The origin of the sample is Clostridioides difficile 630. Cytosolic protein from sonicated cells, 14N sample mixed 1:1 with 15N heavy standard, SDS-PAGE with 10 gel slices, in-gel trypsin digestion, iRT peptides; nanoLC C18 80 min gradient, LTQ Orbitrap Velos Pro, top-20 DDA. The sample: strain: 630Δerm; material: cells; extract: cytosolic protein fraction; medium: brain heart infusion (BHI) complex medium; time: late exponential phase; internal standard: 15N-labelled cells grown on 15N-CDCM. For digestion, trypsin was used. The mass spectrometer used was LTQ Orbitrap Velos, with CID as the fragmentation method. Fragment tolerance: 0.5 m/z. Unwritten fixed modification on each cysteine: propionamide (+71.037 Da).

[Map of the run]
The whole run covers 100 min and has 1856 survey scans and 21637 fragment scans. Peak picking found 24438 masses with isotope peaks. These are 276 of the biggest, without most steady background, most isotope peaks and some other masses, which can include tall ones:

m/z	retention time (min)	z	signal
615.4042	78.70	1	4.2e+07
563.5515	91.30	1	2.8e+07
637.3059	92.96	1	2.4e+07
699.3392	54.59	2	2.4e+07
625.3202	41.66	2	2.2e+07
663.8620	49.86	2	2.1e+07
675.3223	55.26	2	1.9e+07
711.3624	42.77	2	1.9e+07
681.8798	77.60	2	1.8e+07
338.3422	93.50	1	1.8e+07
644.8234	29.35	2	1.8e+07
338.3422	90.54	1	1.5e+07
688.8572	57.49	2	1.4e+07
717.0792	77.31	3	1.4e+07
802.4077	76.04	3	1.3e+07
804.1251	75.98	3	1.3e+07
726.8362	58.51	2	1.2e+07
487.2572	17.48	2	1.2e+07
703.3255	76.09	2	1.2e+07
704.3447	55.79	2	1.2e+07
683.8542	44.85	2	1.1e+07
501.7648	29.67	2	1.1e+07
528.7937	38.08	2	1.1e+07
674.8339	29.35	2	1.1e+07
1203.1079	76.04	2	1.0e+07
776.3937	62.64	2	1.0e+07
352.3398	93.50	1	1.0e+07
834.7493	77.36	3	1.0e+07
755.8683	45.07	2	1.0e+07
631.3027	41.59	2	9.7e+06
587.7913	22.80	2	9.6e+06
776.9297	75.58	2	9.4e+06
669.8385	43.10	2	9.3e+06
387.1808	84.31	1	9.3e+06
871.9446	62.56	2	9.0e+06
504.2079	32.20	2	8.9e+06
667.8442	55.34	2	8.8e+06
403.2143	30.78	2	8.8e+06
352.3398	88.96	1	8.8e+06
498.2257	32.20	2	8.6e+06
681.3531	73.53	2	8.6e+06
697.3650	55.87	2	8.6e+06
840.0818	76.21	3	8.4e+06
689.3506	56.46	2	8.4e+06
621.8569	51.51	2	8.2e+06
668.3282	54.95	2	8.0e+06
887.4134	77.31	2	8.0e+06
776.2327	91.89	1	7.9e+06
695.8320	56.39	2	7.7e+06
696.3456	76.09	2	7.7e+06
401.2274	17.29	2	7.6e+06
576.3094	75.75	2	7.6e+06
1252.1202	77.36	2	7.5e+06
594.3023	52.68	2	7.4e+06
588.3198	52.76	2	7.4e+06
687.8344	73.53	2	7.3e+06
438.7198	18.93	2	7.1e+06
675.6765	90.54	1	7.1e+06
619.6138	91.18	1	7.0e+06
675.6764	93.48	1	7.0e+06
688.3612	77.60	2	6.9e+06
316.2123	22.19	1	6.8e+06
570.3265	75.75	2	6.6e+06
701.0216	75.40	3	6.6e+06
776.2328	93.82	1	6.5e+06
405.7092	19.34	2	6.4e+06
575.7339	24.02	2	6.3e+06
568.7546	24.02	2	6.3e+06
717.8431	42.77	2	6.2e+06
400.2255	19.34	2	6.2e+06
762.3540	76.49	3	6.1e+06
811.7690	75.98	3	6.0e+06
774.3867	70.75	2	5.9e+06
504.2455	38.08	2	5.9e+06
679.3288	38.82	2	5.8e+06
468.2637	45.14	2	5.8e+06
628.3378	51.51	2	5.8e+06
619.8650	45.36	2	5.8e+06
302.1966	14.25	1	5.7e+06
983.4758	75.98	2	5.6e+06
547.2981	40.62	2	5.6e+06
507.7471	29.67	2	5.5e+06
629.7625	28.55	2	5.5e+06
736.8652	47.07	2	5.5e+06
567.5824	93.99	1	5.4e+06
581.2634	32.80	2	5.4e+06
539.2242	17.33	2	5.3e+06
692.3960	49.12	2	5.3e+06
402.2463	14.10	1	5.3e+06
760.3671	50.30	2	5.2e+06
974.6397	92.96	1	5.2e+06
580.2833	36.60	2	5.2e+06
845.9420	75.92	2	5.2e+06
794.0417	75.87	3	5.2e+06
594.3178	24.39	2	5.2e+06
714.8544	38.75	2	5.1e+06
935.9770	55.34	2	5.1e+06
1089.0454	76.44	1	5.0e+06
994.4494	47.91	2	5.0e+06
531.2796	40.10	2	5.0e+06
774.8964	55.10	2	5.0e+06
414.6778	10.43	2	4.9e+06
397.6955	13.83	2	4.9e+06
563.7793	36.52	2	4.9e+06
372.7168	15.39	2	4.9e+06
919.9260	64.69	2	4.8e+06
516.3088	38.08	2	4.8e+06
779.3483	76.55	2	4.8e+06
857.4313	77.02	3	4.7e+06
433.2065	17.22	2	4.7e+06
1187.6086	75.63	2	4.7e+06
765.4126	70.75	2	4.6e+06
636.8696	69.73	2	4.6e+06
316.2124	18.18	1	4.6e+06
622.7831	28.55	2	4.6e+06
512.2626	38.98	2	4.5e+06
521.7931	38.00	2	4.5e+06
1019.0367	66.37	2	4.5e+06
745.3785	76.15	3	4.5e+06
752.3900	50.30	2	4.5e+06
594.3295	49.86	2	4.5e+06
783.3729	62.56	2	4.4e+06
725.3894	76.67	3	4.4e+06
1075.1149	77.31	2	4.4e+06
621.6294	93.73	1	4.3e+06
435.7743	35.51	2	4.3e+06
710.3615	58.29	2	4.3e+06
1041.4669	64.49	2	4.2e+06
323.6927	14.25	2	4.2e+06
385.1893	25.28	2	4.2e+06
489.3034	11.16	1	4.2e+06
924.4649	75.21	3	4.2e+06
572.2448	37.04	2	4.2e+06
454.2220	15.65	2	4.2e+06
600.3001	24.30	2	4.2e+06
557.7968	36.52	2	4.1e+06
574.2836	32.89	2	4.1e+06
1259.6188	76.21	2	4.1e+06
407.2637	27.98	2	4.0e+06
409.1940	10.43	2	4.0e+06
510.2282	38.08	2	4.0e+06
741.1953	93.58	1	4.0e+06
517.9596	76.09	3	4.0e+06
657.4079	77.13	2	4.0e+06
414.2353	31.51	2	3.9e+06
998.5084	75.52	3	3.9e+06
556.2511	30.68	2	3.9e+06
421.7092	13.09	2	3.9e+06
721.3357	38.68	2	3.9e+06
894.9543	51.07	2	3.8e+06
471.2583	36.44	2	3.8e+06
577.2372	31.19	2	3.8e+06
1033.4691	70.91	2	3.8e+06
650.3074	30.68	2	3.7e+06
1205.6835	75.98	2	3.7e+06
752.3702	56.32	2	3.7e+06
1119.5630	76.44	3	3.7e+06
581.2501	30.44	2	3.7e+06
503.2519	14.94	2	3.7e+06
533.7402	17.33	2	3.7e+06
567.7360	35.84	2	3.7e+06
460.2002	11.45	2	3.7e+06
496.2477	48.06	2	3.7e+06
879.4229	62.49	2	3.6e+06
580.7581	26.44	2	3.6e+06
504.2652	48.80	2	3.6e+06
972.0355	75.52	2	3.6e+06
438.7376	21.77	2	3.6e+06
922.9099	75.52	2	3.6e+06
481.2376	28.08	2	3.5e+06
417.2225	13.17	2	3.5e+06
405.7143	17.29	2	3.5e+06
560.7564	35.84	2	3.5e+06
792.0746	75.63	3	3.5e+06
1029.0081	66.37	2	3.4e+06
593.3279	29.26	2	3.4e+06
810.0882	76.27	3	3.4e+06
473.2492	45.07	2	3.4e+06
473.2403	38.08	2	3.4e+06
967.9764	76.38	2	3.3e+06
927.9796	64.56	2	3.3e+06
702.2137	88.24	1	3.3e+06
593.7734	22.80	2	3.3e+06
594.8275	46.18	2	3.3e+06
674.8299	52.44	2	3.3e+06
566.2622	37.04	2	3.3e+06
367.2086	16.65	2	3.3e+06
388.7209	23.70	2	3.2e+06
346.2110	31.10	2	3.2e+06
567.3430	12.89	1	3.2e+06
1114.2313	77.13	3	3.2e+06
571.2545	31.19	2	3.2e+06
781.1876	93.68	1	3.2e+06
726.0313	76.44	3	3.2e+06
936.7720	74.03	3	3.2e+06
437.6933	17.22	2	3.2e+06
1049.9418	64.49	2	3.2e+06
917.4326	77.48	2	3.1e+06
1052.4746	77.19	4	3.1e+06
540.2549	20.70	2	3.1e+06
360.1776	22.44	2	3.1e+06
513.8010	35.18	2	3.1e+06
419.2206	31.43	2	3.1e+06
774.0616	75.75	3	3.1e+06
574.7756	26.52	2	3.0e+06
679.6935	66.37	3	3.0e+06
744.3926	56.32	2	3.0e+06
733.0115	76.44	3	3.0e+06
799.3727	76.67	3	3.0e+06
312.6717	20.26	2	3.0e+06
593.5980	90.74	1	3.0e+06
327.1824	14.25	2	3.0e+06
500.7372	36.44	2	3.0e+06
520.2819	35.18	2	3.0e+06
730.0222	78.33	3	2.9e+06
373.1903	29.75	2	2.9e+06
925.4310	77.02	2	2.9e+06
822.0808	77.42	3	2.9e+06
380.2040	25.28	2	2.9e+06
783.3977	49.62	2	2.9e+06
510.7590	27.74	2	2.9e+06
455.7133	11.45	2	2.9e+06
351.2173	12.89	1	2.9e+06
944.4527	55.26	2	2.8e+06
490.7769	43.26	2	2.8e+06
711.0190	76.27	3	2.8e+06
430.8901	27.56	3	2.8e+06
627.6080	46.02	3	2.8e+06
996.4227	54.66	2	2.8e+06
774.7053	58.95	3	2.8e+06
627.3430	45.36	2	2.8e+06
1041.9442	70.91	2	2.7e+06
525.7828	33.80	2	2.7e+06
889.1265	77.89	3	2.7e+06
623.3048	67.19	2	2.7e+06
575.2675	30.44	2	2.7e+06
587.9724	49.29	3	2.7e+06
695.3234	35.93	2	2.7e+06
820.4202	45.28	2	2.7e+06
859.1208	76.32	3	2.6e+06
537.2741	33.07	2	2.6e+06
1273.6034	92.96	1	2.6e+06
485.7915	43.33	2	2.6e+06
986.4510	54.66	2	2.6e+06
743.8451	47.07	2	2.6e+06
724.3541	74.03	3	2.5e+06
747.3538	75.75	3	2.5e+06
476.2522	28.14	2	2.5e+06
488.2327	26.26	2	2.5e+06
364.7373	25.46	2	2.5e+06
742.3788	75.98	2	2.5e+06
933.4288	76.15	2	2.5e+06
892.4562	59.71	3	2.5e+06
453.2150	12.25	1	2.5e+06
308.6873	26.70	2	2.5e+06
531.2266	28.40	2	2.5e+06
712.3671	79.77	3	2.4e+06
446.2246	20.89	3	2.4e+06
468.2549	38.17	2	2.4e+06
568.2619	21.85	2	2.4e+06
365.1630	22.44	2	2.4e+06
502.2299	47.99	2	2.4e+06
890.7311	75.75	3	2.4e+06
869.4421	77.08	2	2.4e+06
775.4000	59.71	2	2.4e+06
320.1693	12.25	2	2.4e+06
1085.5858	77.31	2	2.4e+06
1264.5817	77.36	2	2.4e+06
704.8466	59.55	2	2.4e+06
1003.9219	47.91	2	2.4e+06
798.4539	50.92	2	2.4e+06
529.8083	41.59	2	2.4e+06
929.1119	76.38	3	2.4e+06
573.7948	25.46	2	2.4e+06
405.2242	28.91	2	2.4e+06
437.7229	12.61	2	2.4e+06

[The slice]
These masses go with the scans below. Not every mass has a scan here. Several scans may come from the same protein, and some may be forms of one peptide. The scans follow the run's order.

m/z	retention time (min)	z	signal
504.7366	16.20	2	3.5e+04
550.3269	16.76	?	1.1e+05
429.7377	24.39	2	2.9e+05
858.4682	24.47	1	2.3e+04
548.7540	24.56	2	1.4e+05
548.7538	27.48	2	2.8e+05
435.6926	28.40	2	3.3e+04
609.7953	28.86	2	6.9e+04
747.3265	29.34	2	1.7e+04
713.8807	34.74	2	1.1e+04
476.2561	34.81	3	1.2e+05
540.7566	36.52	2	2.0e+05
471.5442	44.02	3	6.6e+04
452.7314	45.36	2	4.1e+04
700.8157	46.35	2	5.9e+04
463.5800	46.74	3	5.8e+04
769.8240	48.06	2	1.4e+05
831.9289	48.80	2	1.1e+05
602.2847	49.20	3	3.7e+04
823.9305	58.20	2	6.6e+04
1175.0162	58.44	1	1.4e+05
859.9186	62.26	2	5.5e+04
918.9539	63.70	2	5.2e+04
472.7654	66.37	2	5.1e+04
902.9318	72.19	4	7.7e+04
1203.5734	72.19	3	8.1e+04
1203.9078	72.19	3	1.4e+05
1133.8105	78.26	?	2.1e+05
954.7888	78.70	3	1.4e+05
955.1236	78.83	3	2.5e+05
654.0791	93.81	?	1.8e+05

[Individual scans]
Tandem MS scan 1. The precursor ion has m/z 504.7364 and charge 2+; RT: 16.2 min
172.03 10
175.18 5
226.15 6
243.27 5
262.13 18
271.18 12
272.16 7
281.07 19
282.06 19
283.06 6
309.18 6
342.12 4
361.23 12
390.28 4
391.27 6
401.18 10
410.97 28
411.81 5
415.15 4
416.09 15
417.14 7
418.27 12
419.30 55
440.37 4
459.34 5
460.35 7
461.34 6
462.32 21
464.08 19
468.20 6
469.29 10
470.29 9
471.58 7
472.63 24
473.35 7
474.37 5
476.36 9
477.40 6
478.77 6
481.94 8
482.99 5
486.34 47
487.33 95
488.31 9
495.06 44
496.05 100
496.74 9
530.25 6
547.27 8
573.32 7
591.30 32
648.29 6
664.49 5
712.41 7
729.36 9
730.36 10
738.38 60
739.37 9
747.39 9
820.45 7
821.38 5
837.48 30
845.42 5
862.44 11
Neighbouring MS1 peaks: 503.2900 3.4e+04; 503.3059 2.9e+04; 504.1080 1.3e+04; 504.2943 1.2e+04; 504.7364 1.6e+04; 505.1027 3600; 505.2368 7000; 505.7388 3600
Matched peaks:
| m/z | ion |
|---|---|
| 262.13 | y_2 |
| 361.23 | y_3 |
| 462.32 | y_4 |
| 591.30 | y_5 |
| 738.38 | y_6 |
| 837.48 | y_7 |
| 419.30 | y_7^2+ |
| 476.36 | y_8^2+ |
| 172.03 | b_2 |
| 271.18 | b_3 |
| 418.27 | b_4 |
| 547.27 | b_5 |
| 648.29 | b_6 |
| 747.39 | b_7 |
| 862.44 | b_8 |
| 573.32 | y_5-18 |
| 820.45 | y_7-17 |
| 401.18 | b_4-17 |
| 530.25 | b_5-17 |
| 729.36 | b_7-18 |
| 730.36 | b_7-17 |
| 845.42 | b_8-17 |
| 243.27 | a_3 |
| 496.05 | prec-18^2+ |
| 739.37 | y_6 isotope |
What it could be:
1) GNVM[Oxidation]ETVDK: 0.99
Source protein: Proline--tRNA ligase 2 (proS2, Q18CD7)

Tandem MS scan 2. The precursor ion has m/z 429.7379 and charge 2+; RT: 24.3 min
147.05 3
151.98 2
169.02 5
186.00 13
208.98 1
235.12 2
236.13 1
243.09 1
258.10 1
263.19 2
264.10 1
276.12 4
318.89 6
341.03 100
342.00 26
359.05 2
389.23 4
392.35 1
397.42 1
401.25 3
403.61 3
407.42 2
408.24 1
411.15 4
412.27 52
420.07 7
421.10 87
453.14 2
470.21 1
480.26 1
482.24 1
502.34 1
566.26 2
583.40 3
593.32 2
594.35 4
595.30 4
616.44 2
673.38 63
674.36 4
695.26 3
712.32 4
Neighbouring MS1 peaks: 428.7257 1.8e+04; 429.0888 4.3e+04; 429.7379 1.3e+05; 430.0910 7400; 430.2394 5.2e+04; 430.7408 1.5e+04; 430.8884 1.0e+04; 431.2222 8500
Matched peaks:
| m/z | ion |
|---|---|
| 147.05 | y_1 |
| 276.12 | y_2 |
| 389.23 | y_3 |
| 616.44 | y_5 |
| 673.38 | y_6 |
| 401.25 | y_7^2+ |
| 186.00 | b_2 |
| 583.40 | b_6 |
| 712.32 | b_7 |
| 169.02 | b_2-17 |
| 566.26 | b_6-17 |
| 695.26 | b_7-17 |
| 421.10 | prec-18^2+ |
| 674.36 | y_6 isotope |
What it could be:
1) GQGNILEK: 0.99
Source protein: DNA polymerase I (polA, Q18AY7)

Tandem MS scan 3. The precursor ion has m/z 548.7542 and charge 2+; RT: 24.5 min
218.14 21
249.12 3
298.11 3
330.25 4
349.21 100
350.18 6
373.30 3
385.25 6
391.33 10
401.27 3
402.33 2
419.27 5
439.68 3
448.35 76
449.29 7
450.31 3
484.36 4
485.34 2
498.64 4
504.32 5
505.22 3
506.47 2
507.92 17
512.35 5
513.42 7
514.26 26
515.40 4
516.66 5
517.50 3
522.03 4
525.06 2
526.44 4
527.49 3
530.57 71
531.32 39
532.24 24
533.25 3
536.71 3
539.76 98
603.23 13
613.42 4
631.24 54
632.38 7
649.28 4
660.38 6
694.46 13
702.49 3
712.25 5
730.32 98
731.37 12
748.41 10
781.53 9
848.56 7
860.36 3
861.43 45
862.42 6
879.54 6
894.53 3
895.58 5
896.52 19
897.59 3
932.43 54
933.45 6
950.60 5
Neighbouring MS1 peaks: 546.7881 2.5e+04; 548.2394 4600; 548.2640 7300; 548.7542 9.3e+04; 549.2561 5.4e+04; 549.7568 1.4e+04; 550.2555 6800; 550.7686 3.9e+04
Matched peaks:
| m/z | ion |
|---|---|
| 218.14 | y_2 |
| 349.21 | y_3 |
| 448.35 | y_4 |
| 694.46 | y_6 |
| 781.53 | y_7 |
| 391.33 | y_7^2+ |
| 896.52 | y_8 |
| 484.36 | y_9^2+ |
| 649.28 | b_6 |
| 748.41 | b_7 |
| 298.11 | b_3-18 |
| 385.25 | b_4-18 |
| 631.24 | b_6-18 |
| 730.32 | b_7-18 |
| 861.43 | b_8-18 |
| 932.43 | b_9-18 |
| 539.76 | prec-18^2+ |
| 350.18 | y_3 isotope |
| 449.29 | y_4 isotope |
| 632.38 | b_6-18 isotope |
| 731.37 | b_7-18 isotope |
| 862.42 | b_8-18 isotope |
| 897.59 | y_8 isotope |
| 933.45 | b_9-18 isotope |
What it could be:
1) EADSM[Oxidation]VVMAK: 0.99
Source protein: Proline--tRNA ligase 2 (proS2, Q18CD7)

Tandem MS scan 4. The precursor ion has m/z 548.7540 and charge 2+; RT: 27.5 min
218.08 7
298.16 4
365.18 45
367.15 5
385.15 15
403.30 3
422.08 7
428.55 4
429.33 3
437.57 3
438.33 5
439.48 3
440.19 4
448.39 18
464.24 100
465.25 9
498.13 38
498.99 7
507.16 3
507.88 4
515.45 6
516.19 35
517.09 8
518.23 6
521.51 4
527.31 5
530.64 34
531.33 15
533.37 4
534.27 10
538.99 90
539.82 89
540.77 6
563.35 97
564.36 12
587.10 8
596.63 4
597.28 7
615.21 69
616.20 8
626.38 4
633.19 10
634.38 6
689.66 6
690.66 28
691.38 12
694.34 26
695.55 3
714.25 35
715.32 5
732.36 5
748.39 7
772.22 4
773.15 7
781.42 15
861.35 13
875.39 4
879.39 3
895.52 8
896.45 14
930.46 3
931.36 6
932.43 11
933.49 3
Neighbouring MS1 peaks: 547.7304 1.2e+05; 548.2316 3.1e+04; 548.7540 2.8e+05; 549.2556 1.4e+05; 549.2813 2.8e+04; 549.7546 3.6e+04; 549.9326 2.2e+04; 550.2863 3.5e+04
Same precursor as scan 3, but 3 min later. A modification may sit on another residue here, which would move the fragments between the two sites. The peaks in common include scan 3's y_2, y_6, y_7 and y_8.
Matched peaks:
| m/z | ion |
|---|---|
| 218.08 | y_2 |
| 365.18 | y_3 |
| 464.24 | y_4 |
| 563.35 | y_5 |
| 694.34 | y_6 |
| 781.42 | y_7 |
| 896.45 | y_8 |
| 403.30 | b_4 |
| 534.27 | b_5 |
| 633.19 | b_6 |
| 732.36 | b_7 |
| 298.16 | b_3-18 |
| 385.15 | b_4-18 |
| 516.19 | b_5-18 |
| 615.21 | b_6-18 |
| 714.25 | b_7-18 |
| 861.35 | b_8-18 |
| 932.43 | b_9-18 |
| 465.25 | y_4 isotope |
| 517.09 | b_5-18 isotope |
| 564.36 | y_5 isotope |
| 616.20 | b_6-18 isotope |
| 715.32 | b_7-18 isotope |
| 933.49 | b_9-18 isotope |
What it could be:
1) EADSMVVM[Oxidation]AK: 0.99
Source protein: Proline--tRNA ligase 2 (proS2, Q18CD7)

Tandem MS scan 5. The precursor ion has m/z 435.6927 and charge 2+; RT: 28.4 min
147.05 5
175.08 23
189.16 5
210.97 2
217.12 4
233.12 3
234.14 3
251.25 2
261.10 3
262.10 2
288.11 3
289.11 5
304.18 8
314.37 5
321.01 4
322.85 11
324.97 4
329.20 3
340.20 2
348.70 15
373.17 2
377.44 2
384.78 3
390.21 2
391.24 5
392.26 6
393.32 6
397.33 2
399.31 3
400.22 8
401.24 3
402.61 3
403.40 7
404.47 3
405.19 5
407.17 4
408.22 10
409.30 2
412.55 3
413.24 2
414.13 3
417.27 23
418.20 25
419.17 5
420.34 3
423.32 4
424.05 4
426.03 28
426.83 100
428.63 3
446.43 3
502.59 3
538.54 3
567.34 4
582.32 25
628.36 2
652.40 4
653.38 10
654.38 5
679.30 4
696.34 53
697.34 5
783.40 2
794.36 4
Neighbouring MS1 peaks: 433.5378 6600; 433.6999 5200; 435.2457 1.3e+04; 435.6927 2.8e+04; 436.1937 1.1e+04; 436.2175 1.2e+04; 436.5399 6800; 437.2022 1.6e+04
Matched peaks:
| m/z | ion |
|---|---|
| 304.18 | y_2 |
| 582.32 | y_4 |
| 696.34 | y_5 |
| 348.70 | y_5^2+ |
| 783.40 | y_6 |
| 289.11 | b_3 |
| 567.34 | b_5 |
| 417.27 | y_3-18 |
| 147.05 | a_2 |
| 261.10 | a_3 |
| 408.22 | a_4 |
| 175.08 | y_1 or b_2 |
| 418.20 | b_4-18 or y_3-17 |
| 426.83 | prec-18^2+ |
| 697.34 | y_5 isotope |
What it could be:
1) SSNFMER: 0.95
Source protein: DNA polymerase I (polA, Q18AY7)

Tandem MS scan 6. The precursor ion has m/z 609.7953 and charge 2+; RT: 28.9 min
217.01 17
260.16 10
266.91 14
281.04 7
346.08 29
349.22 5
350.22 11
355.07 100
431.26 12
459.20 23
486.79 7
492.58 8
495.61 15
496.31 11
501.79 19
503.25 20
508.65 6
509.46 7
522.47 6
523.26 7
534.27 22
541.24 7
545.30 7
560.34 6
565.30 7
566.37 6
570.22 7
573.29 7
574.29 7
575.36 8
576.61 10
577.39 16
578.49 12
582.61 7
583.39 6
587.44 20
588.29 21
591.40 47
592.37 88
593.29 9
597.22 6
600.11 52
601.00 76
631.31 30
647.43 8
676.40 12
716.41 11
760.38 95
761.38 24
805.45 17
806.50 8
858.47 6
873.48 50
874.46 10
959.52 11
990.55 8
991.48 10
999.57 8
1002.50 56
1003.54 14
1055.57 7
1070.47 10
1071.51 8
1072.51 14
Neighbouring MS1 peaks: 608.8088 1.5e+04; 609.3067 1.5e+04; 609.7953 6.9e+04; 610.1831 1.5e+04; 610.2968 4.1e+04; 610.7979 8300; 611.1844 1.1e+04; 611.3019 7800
Matched peaks:
| m/z | ion |
|---|---|
| 260.16 | y_2 |
| 503.25 | y_4 |
| 631.31 | y_5 |
| 760.38 | y_6 |
| 873.48 | y_7 |
| 1002.50 | y_8 |
| 501.79 | y_8^2+ |
| 217.01 | b_2 |
| 346.08 | b_3 |
| 459.20 | b_4 |
| 588.29 | b_5 |
| 716.41 | b_6 |
| 959.52 | b_8 |
| 1072.51 | b_9 |
| 570.22 | b_5-18 |
| 1055.57 | b_9-17 |
| 431.26 | a_4 |
| 560.34 | a_5 |
| 601.00 | prec-18^2+ |
| 761.38 | y_6 isotope |
| 874.46 | y_7 isotope |
| 1003.54 | y_8 isotope |
What it could be:
1) SEEIEQNELK: 0.99
Source protein: Sporulation protein (CD630_27170, Q183F0)

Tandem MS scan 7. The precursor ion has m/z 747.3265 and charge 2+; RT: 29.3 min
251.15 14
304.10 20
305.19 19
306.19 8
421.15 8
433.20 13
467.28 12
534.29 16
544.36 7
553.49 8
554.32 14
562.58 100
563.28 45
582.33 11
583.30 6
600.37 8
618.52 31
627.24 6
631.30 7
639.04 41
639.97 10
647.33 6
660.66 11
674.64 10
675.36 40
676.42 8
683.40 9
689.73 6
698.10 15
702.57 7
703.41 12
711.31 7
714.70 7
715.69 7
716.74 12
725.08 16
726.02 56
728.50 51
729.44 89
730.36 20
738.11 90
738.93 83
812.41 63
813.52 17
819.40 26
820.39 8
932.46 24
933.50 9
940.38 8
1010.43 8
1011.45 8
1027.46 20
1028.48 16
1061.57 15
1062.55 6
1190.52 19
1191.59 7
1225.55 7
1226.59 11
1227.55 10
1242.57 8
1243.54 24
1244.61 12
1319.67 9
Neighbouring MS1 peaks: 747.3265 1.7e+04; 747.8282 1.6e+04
Matched peaks:
| m/z | ion |
|---|---|
| 304.10 | y_2 |
| 433.20 | y_3 |
| 675.36 | y_5 |
| 812.41 | y_6 |
| 940.38 | y_7 |
| 1027.46 | y_8 |
| 562.58 | y_9^2+ |
| 627.24 | y_10^2+ |
| 467.28 | b_4 |
| 554.32 | b_5 |
| 819.40 | b_7 |
| 932.46 | b_8 |
| 1061.57 | b_9 |
| 1190.52 | b_10 |
| 1319.67 | b_11 |
| 544.36 | y_4-18 |
| 1010.43 | y_8-17 |
| 618.52 | y_10-18^2+ |
| 738.11 | prec-18^2+ |
| 676.42 | y_5 isotope |
| 813.52 | y_6 isotope |
| 820.39 | b_7 isotope |
| 933.50 | b_8 isotope |
| 1028.48 | y_8 isotope |
| 1062.55 | b_9 isotope |
| 1191.59 | b_10 isotope |
What it could be:
1) [Gln->pyro-Glu]-QEEPSQHIEEER: 0.99
Source protein: Sporulation protein (CD630_27170, Q183F0)

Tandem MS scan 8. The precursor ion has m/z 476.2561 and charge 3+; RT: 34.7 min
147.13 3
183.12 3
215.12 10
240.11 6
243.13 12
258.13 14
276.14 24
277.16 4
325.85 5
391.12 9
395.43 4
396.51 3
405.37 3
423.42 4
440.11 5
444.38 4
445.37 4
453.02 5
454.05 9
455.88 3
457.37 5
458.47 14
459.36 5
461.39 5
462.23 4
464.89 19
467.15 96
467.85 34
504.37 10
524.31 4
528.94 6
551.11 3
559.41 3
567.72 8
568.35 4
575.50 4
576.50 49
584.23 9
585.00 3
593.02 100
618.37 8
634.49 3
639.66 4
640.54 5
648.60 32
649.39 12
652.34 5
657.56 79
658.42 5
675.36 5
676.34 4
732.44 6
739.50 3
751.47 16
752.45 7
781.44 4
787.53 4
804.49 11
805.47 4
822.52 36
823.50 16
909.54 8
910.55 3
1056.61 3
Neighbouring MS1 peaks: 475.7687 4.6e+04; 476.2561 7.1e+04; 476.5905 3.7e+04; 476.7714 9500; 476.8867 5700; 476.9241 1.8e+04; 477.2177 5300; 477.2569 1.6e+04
Matched peaks:
| m/z | ion |
|---|---|
| 147.13 | y_1 |
| 276.14 | y_2 |
| 391.12 | y_3 |
| 504.37 | y_4 |
| 618.37 | y_5 |
| 732.44 | y_6 |
| 1056.61 | y_9 |
| 528.94 | y_9^2+ |
| 593.02 | y_10^2+ |
| 657.56 | y_11^2+ |
| 243.13 | b_2 |
| 405.37 | b_7^2+ |
| 576.50 | b_10^2+ |
| 258.13 | y_2-18 |
| 648.60 | y_11-18^2+ |
| 215.12 | a_2 |
| 567.72 | b_10-18^2+ or b_10-17^2+ |
| 584.23 | y_10-18^2+ or y_10-17^2+ |
What it could be:
1) IEKPINNNLDEK: 0.99
Source protein: Sporulation protein (CD630_27170, Q183F0)

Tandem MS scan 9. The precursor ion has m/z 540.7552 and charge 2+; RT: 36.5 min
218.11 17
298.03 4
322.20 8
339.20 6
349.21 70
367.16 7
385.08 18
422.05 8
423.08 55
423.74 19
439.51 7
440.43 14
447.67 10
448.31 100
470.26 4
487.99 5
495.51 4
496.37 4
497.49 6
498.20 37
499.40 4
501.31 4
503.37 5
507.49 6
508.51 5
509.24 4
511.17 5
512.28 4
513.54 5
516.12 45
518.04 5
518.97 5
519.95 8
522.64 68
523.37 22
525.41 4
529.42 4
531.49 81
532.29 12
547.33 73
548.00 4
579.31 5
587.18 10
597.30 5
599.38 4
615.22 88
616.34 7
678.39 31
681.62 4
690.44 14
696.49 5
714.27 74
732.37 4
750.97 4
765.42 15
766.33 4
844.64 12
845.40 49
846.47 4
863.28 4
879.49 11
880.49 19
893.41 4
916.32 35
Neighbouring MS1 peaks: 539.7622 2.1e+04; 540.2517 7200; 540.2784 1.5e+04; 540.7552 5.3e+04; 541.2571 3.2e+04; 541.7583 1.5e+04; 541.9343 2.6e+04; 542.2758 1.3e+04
Relative to scan 4, this peptide measures about 16.00 Da lighter. Shared peaks include scan 4's b_7 and y_2. Moved by the same mass: that scan's y_3 to 349.21, y_4 to 448.31, y_5 to 547.33, y_6 to 678.39, y_7 to 765.42.
Matched peaks:
| m/z | ion |
|---|---|
| 218.11 | y_2 |
| 349.21 | y_3 |
| 448.31 | y_4 |
| 547.33 | y_5 |
| 678.39 | y_6 |
| 765.42 | y_7 |
| 880.49 | y_8 |
| 732.37 | b_7 |
| 863.28 | b_8 |
| 298.03 | b_3-18 |
| 385.08 | b_4-18 |
| 615.22 | b_6-18 |
| 845.40 | b_8-18 |
| 531.49 | prec-18^2+ |
| 616.34 | b_6-18 isotope |
| 766.33 | y_7 isotope |
| 846.47 | b_8-18 isotope |
What it could be:
1) EADSMVVMAK: 0.99
Source protein: Proline--tRNA ligase 2 (proS2, Q18CD7)

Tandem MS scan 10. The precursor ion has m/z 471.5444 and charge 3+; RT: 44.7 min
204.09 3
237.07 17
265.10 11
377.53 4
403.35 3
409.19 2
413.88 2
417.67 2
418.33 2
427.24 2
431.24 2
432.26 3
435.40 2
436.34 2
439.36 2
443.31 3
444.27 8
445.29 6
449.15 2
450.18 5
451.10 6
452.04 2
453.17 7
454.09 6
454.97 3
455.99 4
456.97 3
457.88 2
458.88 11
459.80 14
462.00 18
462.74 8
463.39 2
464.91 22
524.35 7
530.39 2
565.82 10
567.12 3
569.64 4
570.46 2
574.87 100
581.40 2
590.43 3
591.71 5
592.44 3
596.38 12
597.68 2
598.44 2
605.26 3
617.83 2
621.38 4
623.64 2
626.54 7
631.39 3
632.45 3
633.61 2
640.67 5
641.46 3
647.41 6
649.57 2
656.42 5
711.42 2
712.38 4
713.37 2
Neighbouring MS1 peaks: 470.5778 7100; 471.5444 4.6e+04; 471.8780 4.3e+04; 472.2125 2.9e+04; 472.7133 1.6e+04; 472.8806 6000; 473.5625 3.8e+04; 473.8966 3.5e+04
Matched peaks:
| m/z | ion |
|---|---|
| 204.09 | y_2 |
| 403.35 | y_7^2+ |
| 524.35 | y_9^2+ |
| 574.87 | y_10^2+ |
| 656.42 | y_11^2+ |
| 265.10 | b_2 |
| 458.88 | y_8-18^2+ |
| 565.82 | y_10-18^2+ |
| 596.38 | b_10-18^2+ |
| 237.07 | a_2 |
What it could be:
1) TYTIEAM[Oxidation]MHDGK: 0.70
2) TYTIEAMM[Oxidation]HDGK: 0.30
Source protein: Proline--tRNA ligase 2 (proS2, Q18CD7)

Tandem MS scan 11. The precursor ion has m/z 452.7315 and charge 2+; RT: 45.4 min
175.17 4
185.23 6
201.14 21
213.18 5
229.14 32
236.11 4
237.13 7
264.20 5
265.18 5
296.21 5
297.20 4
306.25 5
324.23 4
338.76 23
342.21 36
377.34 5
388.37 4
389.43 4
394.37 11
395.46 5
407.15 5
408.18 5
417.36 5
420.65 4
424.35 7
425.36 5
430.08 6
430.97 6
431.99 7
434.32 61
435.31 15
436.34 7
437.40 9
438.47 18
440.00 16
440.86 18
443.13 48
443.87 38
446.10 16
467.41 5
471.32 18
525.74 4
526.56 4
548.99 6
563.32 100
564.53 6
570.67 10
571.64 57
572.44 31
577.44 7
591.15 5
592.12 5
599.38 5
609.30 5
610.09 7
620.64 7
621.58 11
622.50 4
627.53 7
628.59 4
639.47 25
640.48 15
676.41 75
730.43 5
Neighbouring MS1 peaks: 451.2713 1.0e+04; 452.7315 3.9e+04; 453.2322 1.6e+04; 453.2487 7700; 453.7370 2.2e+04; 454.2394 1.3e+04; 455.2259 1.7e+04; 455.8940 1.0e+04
Matched peaks:
| m/z | ion |
|---|---|
| 175.17 | y_1 |
| 306.25 | y_2 |
| 377.34 | y_3 |
| 434.32 | y_4 |
| 563.32 | y_5 |
| 676.41 | y_6 |
| 338.76 | y_6^2+ |
| 229.14 | b_2 |
| 342.21 | b_3 |
| 471.32 | b_4 |
| 599.38 | b_6 |
| 730.43 | b_7 |
| 324.23 | b_3-18 |
| 201.14 | a_2 |
| 443.87 | prec-18^2+ |
| 435.31 | y_4 isotope |
What it could be:
1) DLIEGAMR: 0.99
Source protein: Sporulation protein (CD630_27170, Q183F0)

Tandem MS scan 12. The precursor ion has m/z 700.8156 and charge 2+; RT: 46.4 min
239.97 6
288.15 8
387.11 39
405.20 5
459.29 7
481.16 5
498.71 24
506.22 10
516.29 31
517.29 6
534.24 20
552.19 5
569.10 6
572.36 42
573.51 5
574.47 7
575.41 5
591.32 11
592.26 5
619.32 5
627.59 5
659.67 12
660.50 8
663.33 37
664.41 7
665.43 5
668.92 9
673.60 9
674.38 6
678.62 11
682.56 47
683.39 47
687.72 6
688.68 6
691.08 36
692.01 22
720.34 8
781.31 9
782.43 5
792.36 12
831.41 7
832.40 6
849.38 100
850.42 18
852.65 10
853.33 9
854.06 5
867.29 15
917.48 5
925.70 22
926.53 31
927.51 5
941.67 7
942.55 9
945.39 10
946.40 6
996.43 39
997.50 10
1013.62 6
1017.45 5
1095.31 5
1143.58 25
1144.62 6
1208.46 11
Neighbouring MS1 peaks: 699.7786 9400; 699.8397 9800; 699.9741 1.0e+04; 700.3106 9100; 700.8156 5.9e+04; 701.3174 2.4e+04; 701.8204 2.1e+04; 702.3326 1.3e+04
Matched peaks:
| m/z | ion |
|---|---|
| 288.15 | y_2 |
| 459.29 | y_4 |
| 516.29 | y_5 |
| 663.33 | y_6 |
| 792.36 | y_7 |
| 849.38 | y_8 |
| 996.43 | y_9 |
| 498.71 | y_9^2+ |
| 1143.58 | y_10 |
| 572.36 | y_10^2+ |
| 405.20 | b_3 |
| 552.19 | b_4 |
| 831.41 | y_8-18 |
| 239.97 | b_2-18 |
| 387.11 | b_3-18 |
| 534.24 | b_4-18 |
| 591.32 | b_5-18 |
| 720.34 | b_6-18 |
| 867.29 | b_7-18 |
| 1208.46 | b_11-18 |
| 517.29 | y_5 isotope |
| 664.41 | y_6 isotope |
| 850.42 | y_8 isotope |
| 997.50 | y_9 isotope |
| 1144.62 | y_10 isotope |
What it could be:
1) EQFFGEM[Oxidation]GGNLR: 0.99
Source protein: Diguanylate kinase signaling protein (CD630_14210, Q18BU3)

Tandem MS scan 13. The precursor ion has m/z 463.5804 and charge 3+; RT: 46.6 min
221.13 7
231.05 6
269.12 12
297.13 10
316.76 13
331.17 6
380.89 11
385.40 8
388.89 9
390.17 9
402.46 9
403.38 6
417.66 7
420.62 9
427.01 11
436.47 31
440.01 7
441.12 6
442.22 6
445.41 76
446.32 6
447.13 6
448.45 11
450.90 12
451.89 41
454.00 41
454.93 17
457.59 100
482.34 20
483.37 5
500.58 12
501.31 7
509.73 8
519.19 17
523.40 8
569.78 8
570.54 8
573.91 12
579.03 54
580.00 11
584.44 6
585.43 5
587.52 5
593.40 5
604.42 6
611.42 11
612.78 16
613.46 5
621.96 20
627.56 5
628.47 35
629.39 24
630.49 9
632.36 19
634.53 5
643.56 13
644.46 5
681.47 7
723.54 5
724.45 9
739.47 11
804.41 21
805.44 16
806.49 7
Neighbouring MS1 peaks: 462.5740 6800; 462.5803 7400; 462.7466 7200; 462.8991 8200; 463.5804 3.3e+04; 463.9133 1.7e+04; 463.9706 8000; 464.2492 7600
Matched peaks:
| m/z | ion |
|---|---|
| 390.17 | y_3 |
| 519.19 | y_4 |
| 632.36 | y_5 |
| 316.76 | y_5^2+ |
| 380.89 | y_6^2+ |
| 445.41 | y_7^2+ |
| 509.73 | y_8^2+ |
| 573.91 | y_9^2+ |
| 500.58 | b_8^2+ |
| 482.34 | b_4-18 |
| 739.47 | b_6-18 |
| 427.01 | b_7-18^2+ |
| 457.59 | prec-18^3+ |
What it could be:
1) EIKEEKLENEK: 0.99
Source protein: Sporulation protein (CD630_27170, Q183F0)

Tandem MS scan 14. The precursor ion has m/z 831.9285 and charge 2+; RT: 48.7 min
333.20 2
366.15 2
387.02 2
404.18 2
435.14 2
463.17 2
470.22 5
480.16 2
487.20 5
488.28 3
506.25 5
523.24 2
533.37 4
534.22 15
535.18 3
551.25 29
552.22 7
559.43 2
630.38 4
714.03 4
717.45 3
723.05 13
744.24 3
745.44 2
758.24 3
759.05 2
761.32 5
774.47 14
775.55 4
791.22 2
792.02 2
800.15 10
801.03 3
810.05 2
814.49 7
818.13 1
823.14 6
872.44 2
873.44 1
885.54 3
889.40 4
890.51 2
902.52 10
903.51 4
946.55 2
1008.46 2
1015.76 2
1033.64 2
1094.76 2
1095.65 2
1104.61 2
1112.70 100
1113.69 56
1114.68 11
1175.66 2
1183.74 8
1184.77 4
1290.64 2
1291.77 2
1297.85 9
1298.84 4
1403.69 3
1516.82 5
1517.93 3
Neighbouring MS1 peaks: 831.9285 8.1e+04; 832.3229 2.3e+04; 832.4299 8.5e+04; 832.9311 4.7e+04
Matched peaks:
| m/z | ion |
|---|---|
| 559.43 | y_5 |
| 717.45 | y_7 |
| 774.47 | y_8 |
| 902.52 | y_9 |
| 1112.70 | y_11 |
| 1183.74 | y_12 |
| 1297.85 | y_13 |
| 723.05 | y_14^2+ |
| 366.15 | b_3 |
| 551.25 | b_5 |
| 761.32 | b_7 |
| 889.40 | b_8 |
| 946.55 | b_9 |
| 1104.61 | b_11 |
| 1175.66 | b_12 |
| 1290.64 | b_13 |
| 1403.69 | b_14 |
| 1516.82 | b_15 |
| 885.54 | y_9-17 |
| 1095.65 | y_11-17 |
| 463.17 | b_4-17 |
| 533.37 | b_5-18 |
| 534.22 | b_5-17 |
| 744.24 | b_7-17 |
| 872.44 | b_8-17 |
| 523.24 | a_5 |
| 823.14 | prec-18^2+ |
| 535.18 | b_5-17 isotope |
| 552.22 | b_5 isotope |
| 775.55 | y_8 isotope |
| 873.44 | b_8-17 isotope |
| 890.51 | b_8 isotope |
| 903.51 | y_9 isotope |
| 1113.69 | y_11 isotope |
| 1184.77 | y_12 isotope |
| 1298.84 | y_13 isotope |
| 1517.93 | b_15 isotope |
What it could be:
1) FAM[Oxidation]NAPIQGSAADIIK: 0.99
Source protein: DNA polymerase I (polA, Q18AY7)

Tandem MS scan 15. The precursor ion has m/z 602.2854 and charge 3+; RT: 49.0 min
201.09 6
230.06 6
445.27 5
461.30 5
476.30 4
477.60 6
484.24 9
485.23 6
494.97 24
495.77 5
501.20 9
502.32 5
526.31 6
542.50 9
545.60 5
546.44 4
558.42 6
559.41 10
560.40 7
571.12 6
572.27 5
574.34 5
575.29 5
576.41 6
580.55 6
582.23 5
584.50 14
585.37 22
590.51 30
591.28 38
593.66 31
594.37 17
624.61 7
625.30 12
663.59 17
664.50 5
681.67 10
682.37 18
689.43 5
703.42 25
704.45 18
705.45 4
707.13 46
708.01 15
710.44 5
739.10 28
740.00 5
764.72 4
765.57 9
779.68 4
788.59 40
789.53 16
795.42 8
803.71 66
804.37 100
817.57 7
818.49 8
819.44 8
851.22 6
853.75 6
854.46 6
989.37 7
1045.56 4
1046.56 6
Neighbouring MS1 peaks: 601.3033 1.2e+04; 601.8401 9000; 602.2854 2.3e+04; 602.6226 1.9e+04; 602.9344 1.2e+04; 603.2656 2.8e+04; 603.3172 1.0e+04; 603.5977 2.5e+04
Matched peaks:
| m/z | ion |
|---|---|
| 461.30 | y_4 |
| 574.34 | y_5 |
| 703.42 | y_6 |
| 542.50 | y_9^2+ |
| 663.59 | y_11^2+ |
| 707.13 | y_12^2+ |
| 788.59 | y_13^2+ |
| 230.06 | b_2 |
| 851.22 | b_7 |
| 591.28 | b_5-18 |
What it could be:
1) DNYSELENHEIASKR: 0.95
Source protein: Sporulation protein (CD630_27170, Q183F0)

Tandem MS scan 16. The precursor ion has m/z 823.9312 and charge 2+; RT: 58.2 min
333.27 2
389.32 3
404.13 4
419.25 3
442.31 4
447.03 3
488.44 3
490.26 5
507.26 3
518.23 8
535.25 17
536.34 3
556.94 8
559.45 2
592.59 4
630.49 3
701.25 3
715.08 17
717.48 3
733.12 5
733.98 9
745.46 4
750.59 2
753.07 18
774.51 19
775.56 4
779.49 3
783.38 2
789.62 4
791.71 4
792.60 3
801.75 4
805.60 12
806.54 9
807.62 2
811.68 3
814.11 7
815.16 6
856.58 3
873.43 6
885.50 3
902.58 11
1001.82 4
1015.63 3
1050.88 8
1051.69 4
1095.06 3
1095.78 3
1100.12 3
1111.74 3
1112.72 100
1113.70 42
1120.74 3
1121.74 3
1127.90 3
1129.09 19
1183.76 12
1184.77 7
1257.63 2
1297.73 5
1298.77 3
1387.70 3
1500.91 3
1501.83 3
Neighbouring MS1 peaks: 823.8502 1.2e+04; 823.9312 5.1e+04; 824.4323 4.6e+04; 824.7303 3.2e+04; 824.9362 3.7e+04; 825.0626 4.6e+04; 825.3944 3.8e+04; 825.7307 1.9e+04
Compared with scan 14, this peptide measures about 15.99 Da lighter. The peaks in common include that scan's y_5, y_8, y_9, y_11, y_12 and y_13. Shifted by that mass: that scan's b_5 to 535.25, b_7 to 745.46, b_8 to 873.43, b_14 to 1387.70, b_15 to 1500.91.
Matched peaks:
| m/z | ion |
|---|---|
| 488.44 | y_4 |
| 559.45 | y_5 |
| 630.49 | y_6 |
| 774.51 | y_8 |
| 902.58 | y_9 |
| 1015.63 | y_10 |
| 1112.72 | y_11 |
| 556.94 | y_11^2+ |
| 1183.76 | y_12 |
| 592.59 | y_12^2+ |
| 1297.73 | y_13 |
| 715.08 | y_14^2+ |
| 750.59 | y_15^2+ |
| 535.25 | b_5 |
| 745.46 | b_7 |
| 873.43 | b_8 |
| 1387.70 | b_14 |
| 1500.91 | b_15 |
| 885.50 | y_9-17 |
| 518.23 | b_5-17 |
| 1257.63 | b_13-17 |
| 507.26 | a_5 |
| 536.34 | b_5 isotope |
| 775.56 | y_8 isotope |
| 1113.70 | y_11 isotope |
| 1184.77 | y_12 isotope |
| 1298.77 | y_13 isotope |
| 1501.83 | b_15 isotope |
What it could be:
1) FAMNAPIQGSAADIIK: 0.99
Source protein: DNA polymerase I (polA, Q18AY7)

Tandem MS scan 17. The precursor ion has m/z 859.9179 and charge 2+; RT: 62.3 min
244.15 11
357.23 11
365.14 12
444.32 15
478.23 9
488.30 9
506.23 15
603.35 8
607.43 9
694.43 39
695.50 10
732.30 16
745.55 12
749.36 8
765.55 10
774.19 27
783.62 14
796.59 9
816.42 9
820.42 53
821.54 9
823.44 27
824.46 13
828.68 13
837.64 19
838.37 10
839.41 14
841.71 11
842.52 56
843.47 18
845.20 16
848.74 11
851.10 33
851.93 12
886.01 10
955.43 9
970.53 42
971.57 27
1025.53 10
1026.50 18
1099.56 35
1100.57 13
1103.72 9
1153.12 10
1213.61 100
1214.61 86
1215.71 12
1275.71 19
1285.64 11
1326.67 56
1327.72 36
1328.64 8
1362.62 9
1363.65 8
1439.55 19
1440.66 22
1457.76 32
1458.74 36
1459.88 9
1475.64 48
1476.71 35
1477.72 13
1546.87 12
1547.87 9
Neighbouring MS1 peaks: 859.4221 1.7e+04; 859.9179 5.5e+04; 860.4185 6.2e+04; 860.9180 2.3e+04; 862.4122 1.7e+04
Matched peaks:
| m/z | ion |
|---|---|
| 244.15 | y_2 |
| 357.23 | y_3 |
| 444.32 | y_4 |
| 694.43 | y_6 |
| 823.44 | y_7 |
| 970.53 | y_8 |
| 1099.56 | y_9 |
| 1213.61 | y_10 |
| 1326.67 | y_11 |
| 745.55 | y_12^2+ |
| 1546.87 | y_13 |
| 774.19 | y_13^2+ |
| 506.23 | b_5 |
| 749.36 | b_7 |
| 1025.53 | b_9 |
| 1275.71 | b_11 |
| 1362.62 | b_12 |
| 1475.64 | b_13 |
| 488.30 | b_5-18 |
| 603.35 | b_6-17 |
| 732.30 | b_7-17 |
| 1457.76 | b_13-18 |
| 365.14 | a_4 |
| 478.23 | a_5 |
| 607.43 | y_5 or y_10^2+ |
| 851.10 | prec-18^2+ |
| 695.50 | y_6 isotope |
| 824.46 | y_7 isotope |
| 971.57 | y_8 isotope |
| 1100.57 | y_9 isotope |
| 1214.61 | y_10 isotope |
| 1327.72 | y_11 isotope |
| 1363.65 | b_12 isotope |
| 1476.71 | b_13 isotope |
| 1547.87 | y_13 isotope |
What it could be:
1) TAGYINEFESYSIPK: 0.99
Source protein: Diguanylate kinase signaling protein (CD630_14210, Q18BU3)

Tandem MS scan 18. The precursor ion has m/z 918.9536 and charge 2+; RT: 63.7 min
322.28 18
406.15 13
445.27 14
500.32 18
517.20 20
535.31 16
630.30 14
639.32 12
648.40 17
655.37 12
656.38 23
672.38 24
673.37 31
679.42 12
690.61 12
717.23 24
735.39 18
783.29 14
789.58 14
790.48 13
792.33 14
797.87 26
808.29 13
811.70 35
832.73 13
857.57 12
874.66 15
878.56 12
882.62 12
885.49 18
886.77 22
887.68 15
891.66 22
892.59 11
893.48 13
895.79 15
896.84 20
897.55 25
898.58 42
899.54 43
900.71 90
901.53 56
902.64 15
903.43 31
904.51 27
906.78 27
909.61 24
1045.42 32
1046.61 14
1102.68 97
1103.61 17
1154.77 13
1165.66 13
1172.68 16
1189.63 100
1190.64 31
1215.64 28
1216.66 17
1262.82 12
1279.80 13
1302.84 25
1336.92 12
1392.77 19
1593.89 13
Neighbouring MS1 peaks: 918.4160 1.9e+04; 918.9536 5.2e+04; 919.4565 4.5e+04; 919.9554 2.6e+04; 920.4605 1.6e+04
Matched peaks:
| m/z | ion |
|---|---|
| 445.27 | y_4 |
| 672.38 | y_6 |
| 1045.42 | y_9 |
| 1102.68 | y_10 |
| 1189.63 | y_11 |
| 1302.84 | y_12 |
| 797.87 | y_14^2+ |
| 406.15 | b_3 |
| 535.31 | b_4 |
| 648.40 | b_5 |
| 735.39 | b_6 |
| 792.33 | b_7 |
| 1165.66 | b_10 |
| 1279.80 | b_11 |
| 1392.77 | b_12 |
| 1593.89 | b_14 |
| 655.37 | y_6-17 |
| 899.54 | y_8-17 |
| 1172.68 | y_11-17 |
| 517.20 | b_4-18 |
| 630.30 | b_5-18 |
| 717.23 | b_6-18 |
| 903.43 | b_8-18 |
| 1046.61 | y_9 isotope |
| 1103.61 | y_10 isotope |
| 1190.64 | y_11 isotope |
What it could be:
1) EIYELSGEPFNINSPK: 0.99
Source protein: DNA polymerase I (polA, Q18AY7)

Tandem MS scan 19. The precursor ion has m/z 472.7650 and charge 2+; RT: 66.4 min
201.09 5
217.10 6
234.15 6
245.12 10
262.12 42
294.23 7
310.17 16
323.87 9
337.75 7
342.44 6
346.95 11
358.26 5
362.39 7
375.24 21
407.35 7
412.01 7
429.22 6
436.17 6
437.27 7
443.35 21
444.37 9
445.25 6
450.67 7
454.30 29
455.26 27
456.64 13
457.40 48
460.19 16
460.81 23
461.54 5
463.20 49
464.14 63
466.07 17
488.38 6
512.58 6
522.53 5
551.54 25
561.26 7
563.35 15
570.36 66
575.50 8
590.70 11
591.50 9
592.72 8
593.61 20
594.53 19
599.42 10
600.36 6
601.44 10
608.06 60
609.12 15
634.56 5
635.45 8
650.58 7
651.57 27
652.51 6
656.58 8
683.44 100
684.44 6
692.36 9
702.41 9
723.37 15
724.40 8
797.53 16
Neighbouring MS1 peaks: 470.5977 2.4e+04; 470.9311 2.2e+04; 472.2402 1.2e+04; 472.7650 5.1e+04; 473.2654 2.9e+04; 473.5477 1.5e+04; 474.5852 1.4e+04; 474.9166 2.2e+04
Matched peaks:
| m/z | ion |
|---|---|
| 310.17 | y_2 |
| 457.40 | y_3 |
| 570.36 | y_4 |
| 683.44 | y_5 |
| 342.44 | y_5^2+ |
| 797.53 | y_6 |
| 262.12 | b_2 |
| 375.24 | b_3 |
| 488.38 | b_4 |
| 635.45 | b_5 |
| 245.12 | b_2-17 |
| 358.26 | b_3-17 |
| 234.15 | a_2 |
| 464.14 | prec-18^2+ |
| 684.44 | y_5 isotope |
What it could be:
1) FNILFYK: 0.80
Source protein: Sporulation protein (CD630_27170, Q183F0), if the peptide is right

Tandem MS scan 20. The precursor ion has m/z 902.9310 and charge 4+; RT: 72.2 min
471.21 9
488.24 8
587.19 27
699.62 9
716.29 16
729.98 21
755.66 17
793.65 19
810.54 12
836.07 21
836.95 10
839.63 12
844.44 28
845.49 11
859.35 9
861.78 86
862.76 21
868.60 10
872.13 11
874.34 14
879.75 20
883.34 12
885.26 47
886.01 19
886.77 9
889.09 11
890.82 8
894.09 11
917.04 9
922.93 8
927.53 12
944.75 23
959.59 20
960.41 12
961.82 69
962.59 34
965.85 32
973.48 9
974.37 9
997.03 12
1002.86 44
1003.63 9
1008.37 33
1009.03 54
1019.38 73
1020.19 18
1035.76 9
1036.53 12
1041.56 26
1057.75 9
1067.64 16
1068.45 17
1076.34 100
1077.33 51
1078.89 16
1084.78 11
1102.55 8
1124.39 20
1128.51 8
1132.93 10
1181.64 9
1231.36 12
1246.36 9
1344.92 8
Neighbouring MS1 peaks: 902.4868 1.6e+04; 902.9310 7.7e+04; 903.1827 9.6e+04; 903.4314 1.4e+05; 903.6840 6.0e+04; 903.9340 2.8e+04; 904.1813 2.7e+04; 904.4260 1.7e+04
Matched peaks:
| m/z | ion |
|---|---|
| 927.53 | y_8 |
| 861.78 | y_15^2+ |
| 961.82 | y_17^2+ |
| 1019.38 | y_18^2+ |
| 1076.34 | y_19^2+ |
| 1132.93 | y_20^2+ |
| 793.65 | y_21^3+ |
| 879.75 | y_23^3+ |
| 922.93 | y_24^3+ |
| 1008.37 | y_26^3+ |
| 587.19 | b_5 |
| 716.29 | b_6 |
| 973.48 | b_8 |
| 1102.55 | b_9 |
| 1231.36 | b_10 |
| 944.75 | b_16^2+ |
| 471.21 | y_4-17 or b_4-17 |
| 488.24 | y_4 or b_4 |
| 755.66 | y_13^2+ or y_20^3+ |
| 844.44 | b_7 or b_14^2+ |
| 1041.56 | b_18-18^2+ or y_27^3+ |
What it could be:
1) DNEEVEQEEENLNDISPDIILDKPVENNQVK: 0.90
Source protein: Sporulation protein (CD630_27170, Q183F0)

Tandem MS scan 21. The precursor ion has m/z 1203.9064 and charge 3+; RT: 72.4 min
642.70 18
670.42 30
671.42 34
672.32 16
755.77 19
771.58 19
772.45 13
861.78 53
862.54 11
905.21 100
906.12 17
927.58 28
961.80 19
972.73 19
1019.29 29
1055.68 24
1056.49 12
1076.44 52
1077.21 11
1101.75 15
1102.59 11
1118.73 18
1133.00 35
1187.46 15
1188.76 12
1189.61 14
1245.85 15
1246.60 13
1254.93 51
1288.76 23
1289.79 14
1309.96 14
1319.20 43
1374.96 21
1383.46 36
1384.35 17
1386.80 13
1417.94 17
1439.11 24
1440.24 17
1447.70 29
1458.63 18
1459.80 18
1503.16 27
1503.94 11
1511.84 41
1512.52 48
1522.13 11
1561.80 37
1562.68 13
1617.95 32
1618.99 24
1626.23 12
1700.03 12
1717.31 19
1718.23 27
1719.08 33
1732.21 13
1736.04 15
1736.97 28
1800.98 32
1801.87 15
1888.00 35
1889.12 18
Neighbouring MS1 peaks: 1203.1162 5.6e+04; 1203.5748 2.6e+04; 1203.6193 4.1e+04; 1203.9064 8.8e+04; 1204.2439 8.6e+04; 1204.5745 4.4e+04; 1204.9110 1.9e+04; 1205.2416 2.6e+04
Against scan 20, this peptide measures about 1.00 Da heavier. The peaks in common include that scan's y_8, y_15^2+, y_17^2+, y_18^2+, y_19^2+ and y_20^2+.
Matched peaks:
| m/z | ion |
|---|---|
| 927.58 | y_8 |
| 1055.68 | y_9 |
| 861.78 | y_15^2+ |
| 905.21 | y_16^2+ |
| 961.80 | y_17^2+ |
| 1019.29 | y_18^2+ |
| 1076.44 | y_19^2+ |
| 1133.00 | y_20^2+ |
| 1254.93 | y_22^2+ |
| 1319.20 | y_23^2+ |
| 1383.46 | y_24^2+ |
| 1447.70 | y_25^2+ |
| 1512.52 | y_26^2+ |
| 1626.23 | y_28^2+ |
| 1458.63 | b_12 |
| 1732.21 | b_30^2+ |
| 1245.85 | y_22-18^2+ |
| 755.77 | y_13^2+ or y_20^3+ |
| 1561.80 | y_27^2+ or b_27^2+ |
| 1056.49 | y_9 isotope |
| 1459.80 | b_12 isotope |
What it could be:
1) DNEEVEQEEENLN[Deamidated]DISPDIILDKPVENNQVK: 0.50
2) DNEEVEQEEENLNDISPDIILDKPVENN[Deamidated]QVK: 0.15
3) DNEEVEQEEENLNDISPDIILDKPVEN[Deamidated]NQVK: 0.15
4) DNEEVEQEEEN[Deamidated]LNDISPDIILDKPVENNQVK: 0.05
Source protein: Sporulation protein (CD630_27170, Q183F0)

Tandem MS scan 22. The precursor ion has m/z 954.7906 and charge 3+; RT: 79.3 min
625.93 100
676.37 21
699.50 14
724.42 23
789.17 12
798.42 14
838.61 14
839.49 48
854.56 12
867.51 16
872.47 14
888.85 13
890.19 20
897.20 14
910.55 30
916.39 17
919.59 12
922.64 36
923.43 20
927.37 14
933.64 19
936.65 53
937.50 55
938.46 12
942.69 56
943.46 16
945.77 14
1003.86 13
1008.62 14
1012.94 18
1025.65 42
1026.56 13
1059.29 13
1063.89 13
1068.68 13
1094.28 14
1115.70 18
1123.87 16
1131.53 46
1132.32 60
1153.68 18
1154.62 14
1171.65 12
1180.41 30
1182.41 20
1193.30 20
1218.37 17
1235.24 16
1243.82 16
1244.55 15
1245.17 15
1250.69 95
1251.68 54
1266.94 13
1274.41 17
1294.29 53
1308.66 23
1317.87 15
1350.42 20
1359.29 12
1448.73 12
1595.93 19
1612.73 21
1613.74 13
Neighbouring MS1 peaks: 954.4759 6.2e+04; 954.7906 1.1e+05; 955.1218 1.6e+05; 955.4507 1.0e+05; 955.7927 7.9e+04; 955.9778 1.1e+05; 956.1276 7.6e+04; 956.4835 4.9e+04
Matched peaks:
| m/z | ion |
|---|---|
| 676.37 | y_6 |
| 839.49 | y_7 |
| 1025.65 | y_8 |
| 1153.68 | y_9 |
| 1250.69 | y_10 |
| 625.93 | y_10^2+ |
| 699.50 | y_11^2+ |
| 1008.62 | y_16^2+ |
| 1059.29 | y_17^2+ |
| 1115.70 | y_18^2+ |
| 1180.41 | y_19^2+ |
| 1244.55 | y_20^2+ |
| 1294.29 | y_21^2+ |
| 1612.73 | b_13 |
| 919.59 | b_15^2+ |
| 1012.94 | b_16^2+ |
| 1094.28 | b_17^2+ |
| 724.42 | b_12-18^2+ |
| 910.55 | b_15-18^2+ |
| 1026.56 | y_8 isotope |
| 1154.62 | y_9 isotope |
| 1613.74 | b_13 isotope |
What it could be:
1) QFVEEITKMEDDFPQWYTDVITK: 0.99
Source protein: Proline--tRNA ligase 2 (proS2, Q18CD7)

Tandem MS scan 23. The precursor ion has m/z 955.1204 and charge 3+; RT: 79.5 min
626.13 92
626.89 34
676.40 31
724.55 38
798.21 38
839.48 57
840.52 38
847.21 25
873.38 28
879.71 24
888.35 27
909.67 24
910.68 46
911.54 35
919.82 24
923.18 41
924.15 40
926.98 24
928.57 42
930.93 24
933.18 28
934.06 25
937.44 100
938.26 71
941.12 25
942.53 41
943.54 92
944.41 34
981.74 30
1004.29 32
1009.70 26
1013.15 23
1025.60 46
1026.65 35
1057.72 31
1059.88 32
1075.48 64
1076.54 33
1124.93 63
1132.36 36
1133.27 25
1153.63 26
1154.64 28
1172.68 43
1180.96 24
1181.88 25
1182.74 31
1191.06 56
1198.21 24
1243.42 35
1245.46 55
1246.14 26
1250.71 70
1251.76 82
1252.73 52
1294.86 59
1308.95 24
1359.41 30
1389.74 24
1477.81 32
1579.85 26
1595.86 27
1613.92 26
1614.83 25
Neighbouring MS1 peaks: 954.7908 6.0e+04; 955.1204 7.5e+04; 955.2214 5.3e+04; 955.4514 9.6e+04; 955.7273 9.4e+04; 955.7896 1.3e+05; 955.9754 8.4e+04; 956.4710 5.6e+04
Matched peaks:
| m/z | ion |
|---|---|
| 676.40 | y_6 |
| 839.48 | y_7 |
| 1025.60 | y_8 |
| 1153.63 | y_9 |
| 1250.71 | y_10 |
| 1613.92 | b_13 |
| 919.82 | b_15^2+ |
| 1013.15 | b_16^2+ |
| 1308.95 | b_21^2+ |
| 1359.41 | b_22^2+ |
| 847.21 | b_14-18^2+ |
| 840.52 | y_7 isotope |
| 1026.65 | y_8 isotope |
| 1614.83 | b_13 isotope |
What it could be:
1) Q[Deamidated]FVEEITKMEDDFPQWYTDVITK: 0.35
2) QFVEEITKMEDDFPQ[Deamidated]WYTDVITK: 0.25
3) QFVEEITKMEDDFPQWYTDVITK picked at isotope +1: 0.05
Source protein: Proline--tRNA ligase 2 (proS2, Q18CD7), if the peptide is right

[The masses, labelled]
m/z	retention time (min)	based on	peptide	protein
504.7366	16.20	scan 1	GNVM[Oxidation]ETVDK	proS2
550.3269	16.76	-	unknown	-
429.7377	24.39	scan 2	GQGNILEK	polA
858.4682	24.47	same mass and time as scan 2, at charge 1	GQGNILEK	polA
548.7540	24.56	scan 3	EADSM[Oxidation]VVMAK	proS2
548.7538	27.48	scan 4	EADSMVVM[Oxidation]AK	proS2
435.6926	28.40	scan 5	SSNFMER	polA
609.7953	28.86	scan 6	SEEIEQNELK	Sporulation protein (Q183F0)
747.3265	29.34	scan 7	[Gln->pyro-Glu]-QEEPSQHIEEER	Sporulation protein (Q183F0)
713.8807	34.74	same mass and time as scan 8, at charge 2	IEKPINNNLDEK	Sporulation protein (Q183F0)
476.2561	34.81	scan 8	IEKPINNNLDEK	Sporulation protein (Q183F0)
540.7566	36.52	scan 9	EADSMVVMAK	proS2
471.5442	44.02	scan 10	TYTIEAM[Oxidation]MHDGK (site uncertain)	proS2
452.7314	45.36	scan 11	DLIEGAMR	Sporulation protein (Q183F0)
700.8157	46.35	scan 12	EQFFGEM[Oxidation]GGNLR	Diguanylate kinase signaling protein (Q18BU3)
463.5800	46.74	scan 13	EIKEEKLENEK	Sporulation protein (Q183F0)
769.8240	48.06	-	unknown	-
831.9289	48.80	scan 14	FAM[Oxidation]NAPIQGSAADIIK	polA
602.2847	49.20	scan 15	DNYSELENHEIASKR	Sporulation protein (Q183F0)
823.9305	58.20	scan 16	FAMNAPIQGSAADIIK	polA
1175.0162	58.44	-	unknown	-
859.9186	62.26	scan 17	TAGYINEFESYSIPK	Diguanylate kinase signaling protein (Q18BU3)
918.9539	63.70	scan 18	EIYELSGEPFNINSPK	polA
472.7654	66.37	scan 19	FNILFYK (uncertain)	Sporulation protein (Q183F0), if the peptide is right
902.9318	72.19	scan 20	DNEEVEQEEENLNDISPDIILDKPVENNQVK	Sporulation protein (Q183F0)
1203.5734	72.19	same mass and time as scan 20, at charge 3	DNEEVEQEEENLNDISPDIILDKPVENNQVK	Sporulation protein (Q183F0)
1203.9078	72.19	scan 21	DNEEVEQEEENLN[Deamidated]DISPDIILDKPVENNQVK (site uncertain)	Sporulation protein (Q183F0)
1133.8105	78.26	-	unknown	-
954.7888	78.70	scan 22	QFVEEITKMEDDFPQWYTDVITK	proS2
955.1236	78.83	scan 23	Q[Deamidated]FVEEITKMEDDFPQWYTDVITK (only a guess)	proS2, if the peptide is right
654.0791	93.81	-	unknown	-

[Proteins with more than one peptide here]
- Scans 1, 3, 4, 9, 10 and 22: 4 peptides of Proline--tRNA ligase 2 (proS2, Q18CD7). These scans cover residues 7-29, 216-227, 305-313 and 470-479 of its 481 residues. Scan 23 may belong here too.
- Scans 2, 5, 14, 16 and 18: 4 peptides of DNA polymerase I (polA, Q18AY7). These scans cover residues 328-335, 524-539, 784-790 and 796-811 of its 882 residues.
- Scans 6, 7, 8, 11, 13, 15, 20 and 21: 7 peptides of Sporulation protein (CD630_27170, Q183F0). These scans cover residues 316-323, 363-377, 469-509, 513-524, 528-539 and 562-572 of its 847 residues. Scan 19 may belong here too.
- Scans 12 and 17: 2 peptides of Diguanylate kinase signaling protein (CD630_14210, Q18BU3). These scans cover residues 596-610 and 660-671 of its 744 residues.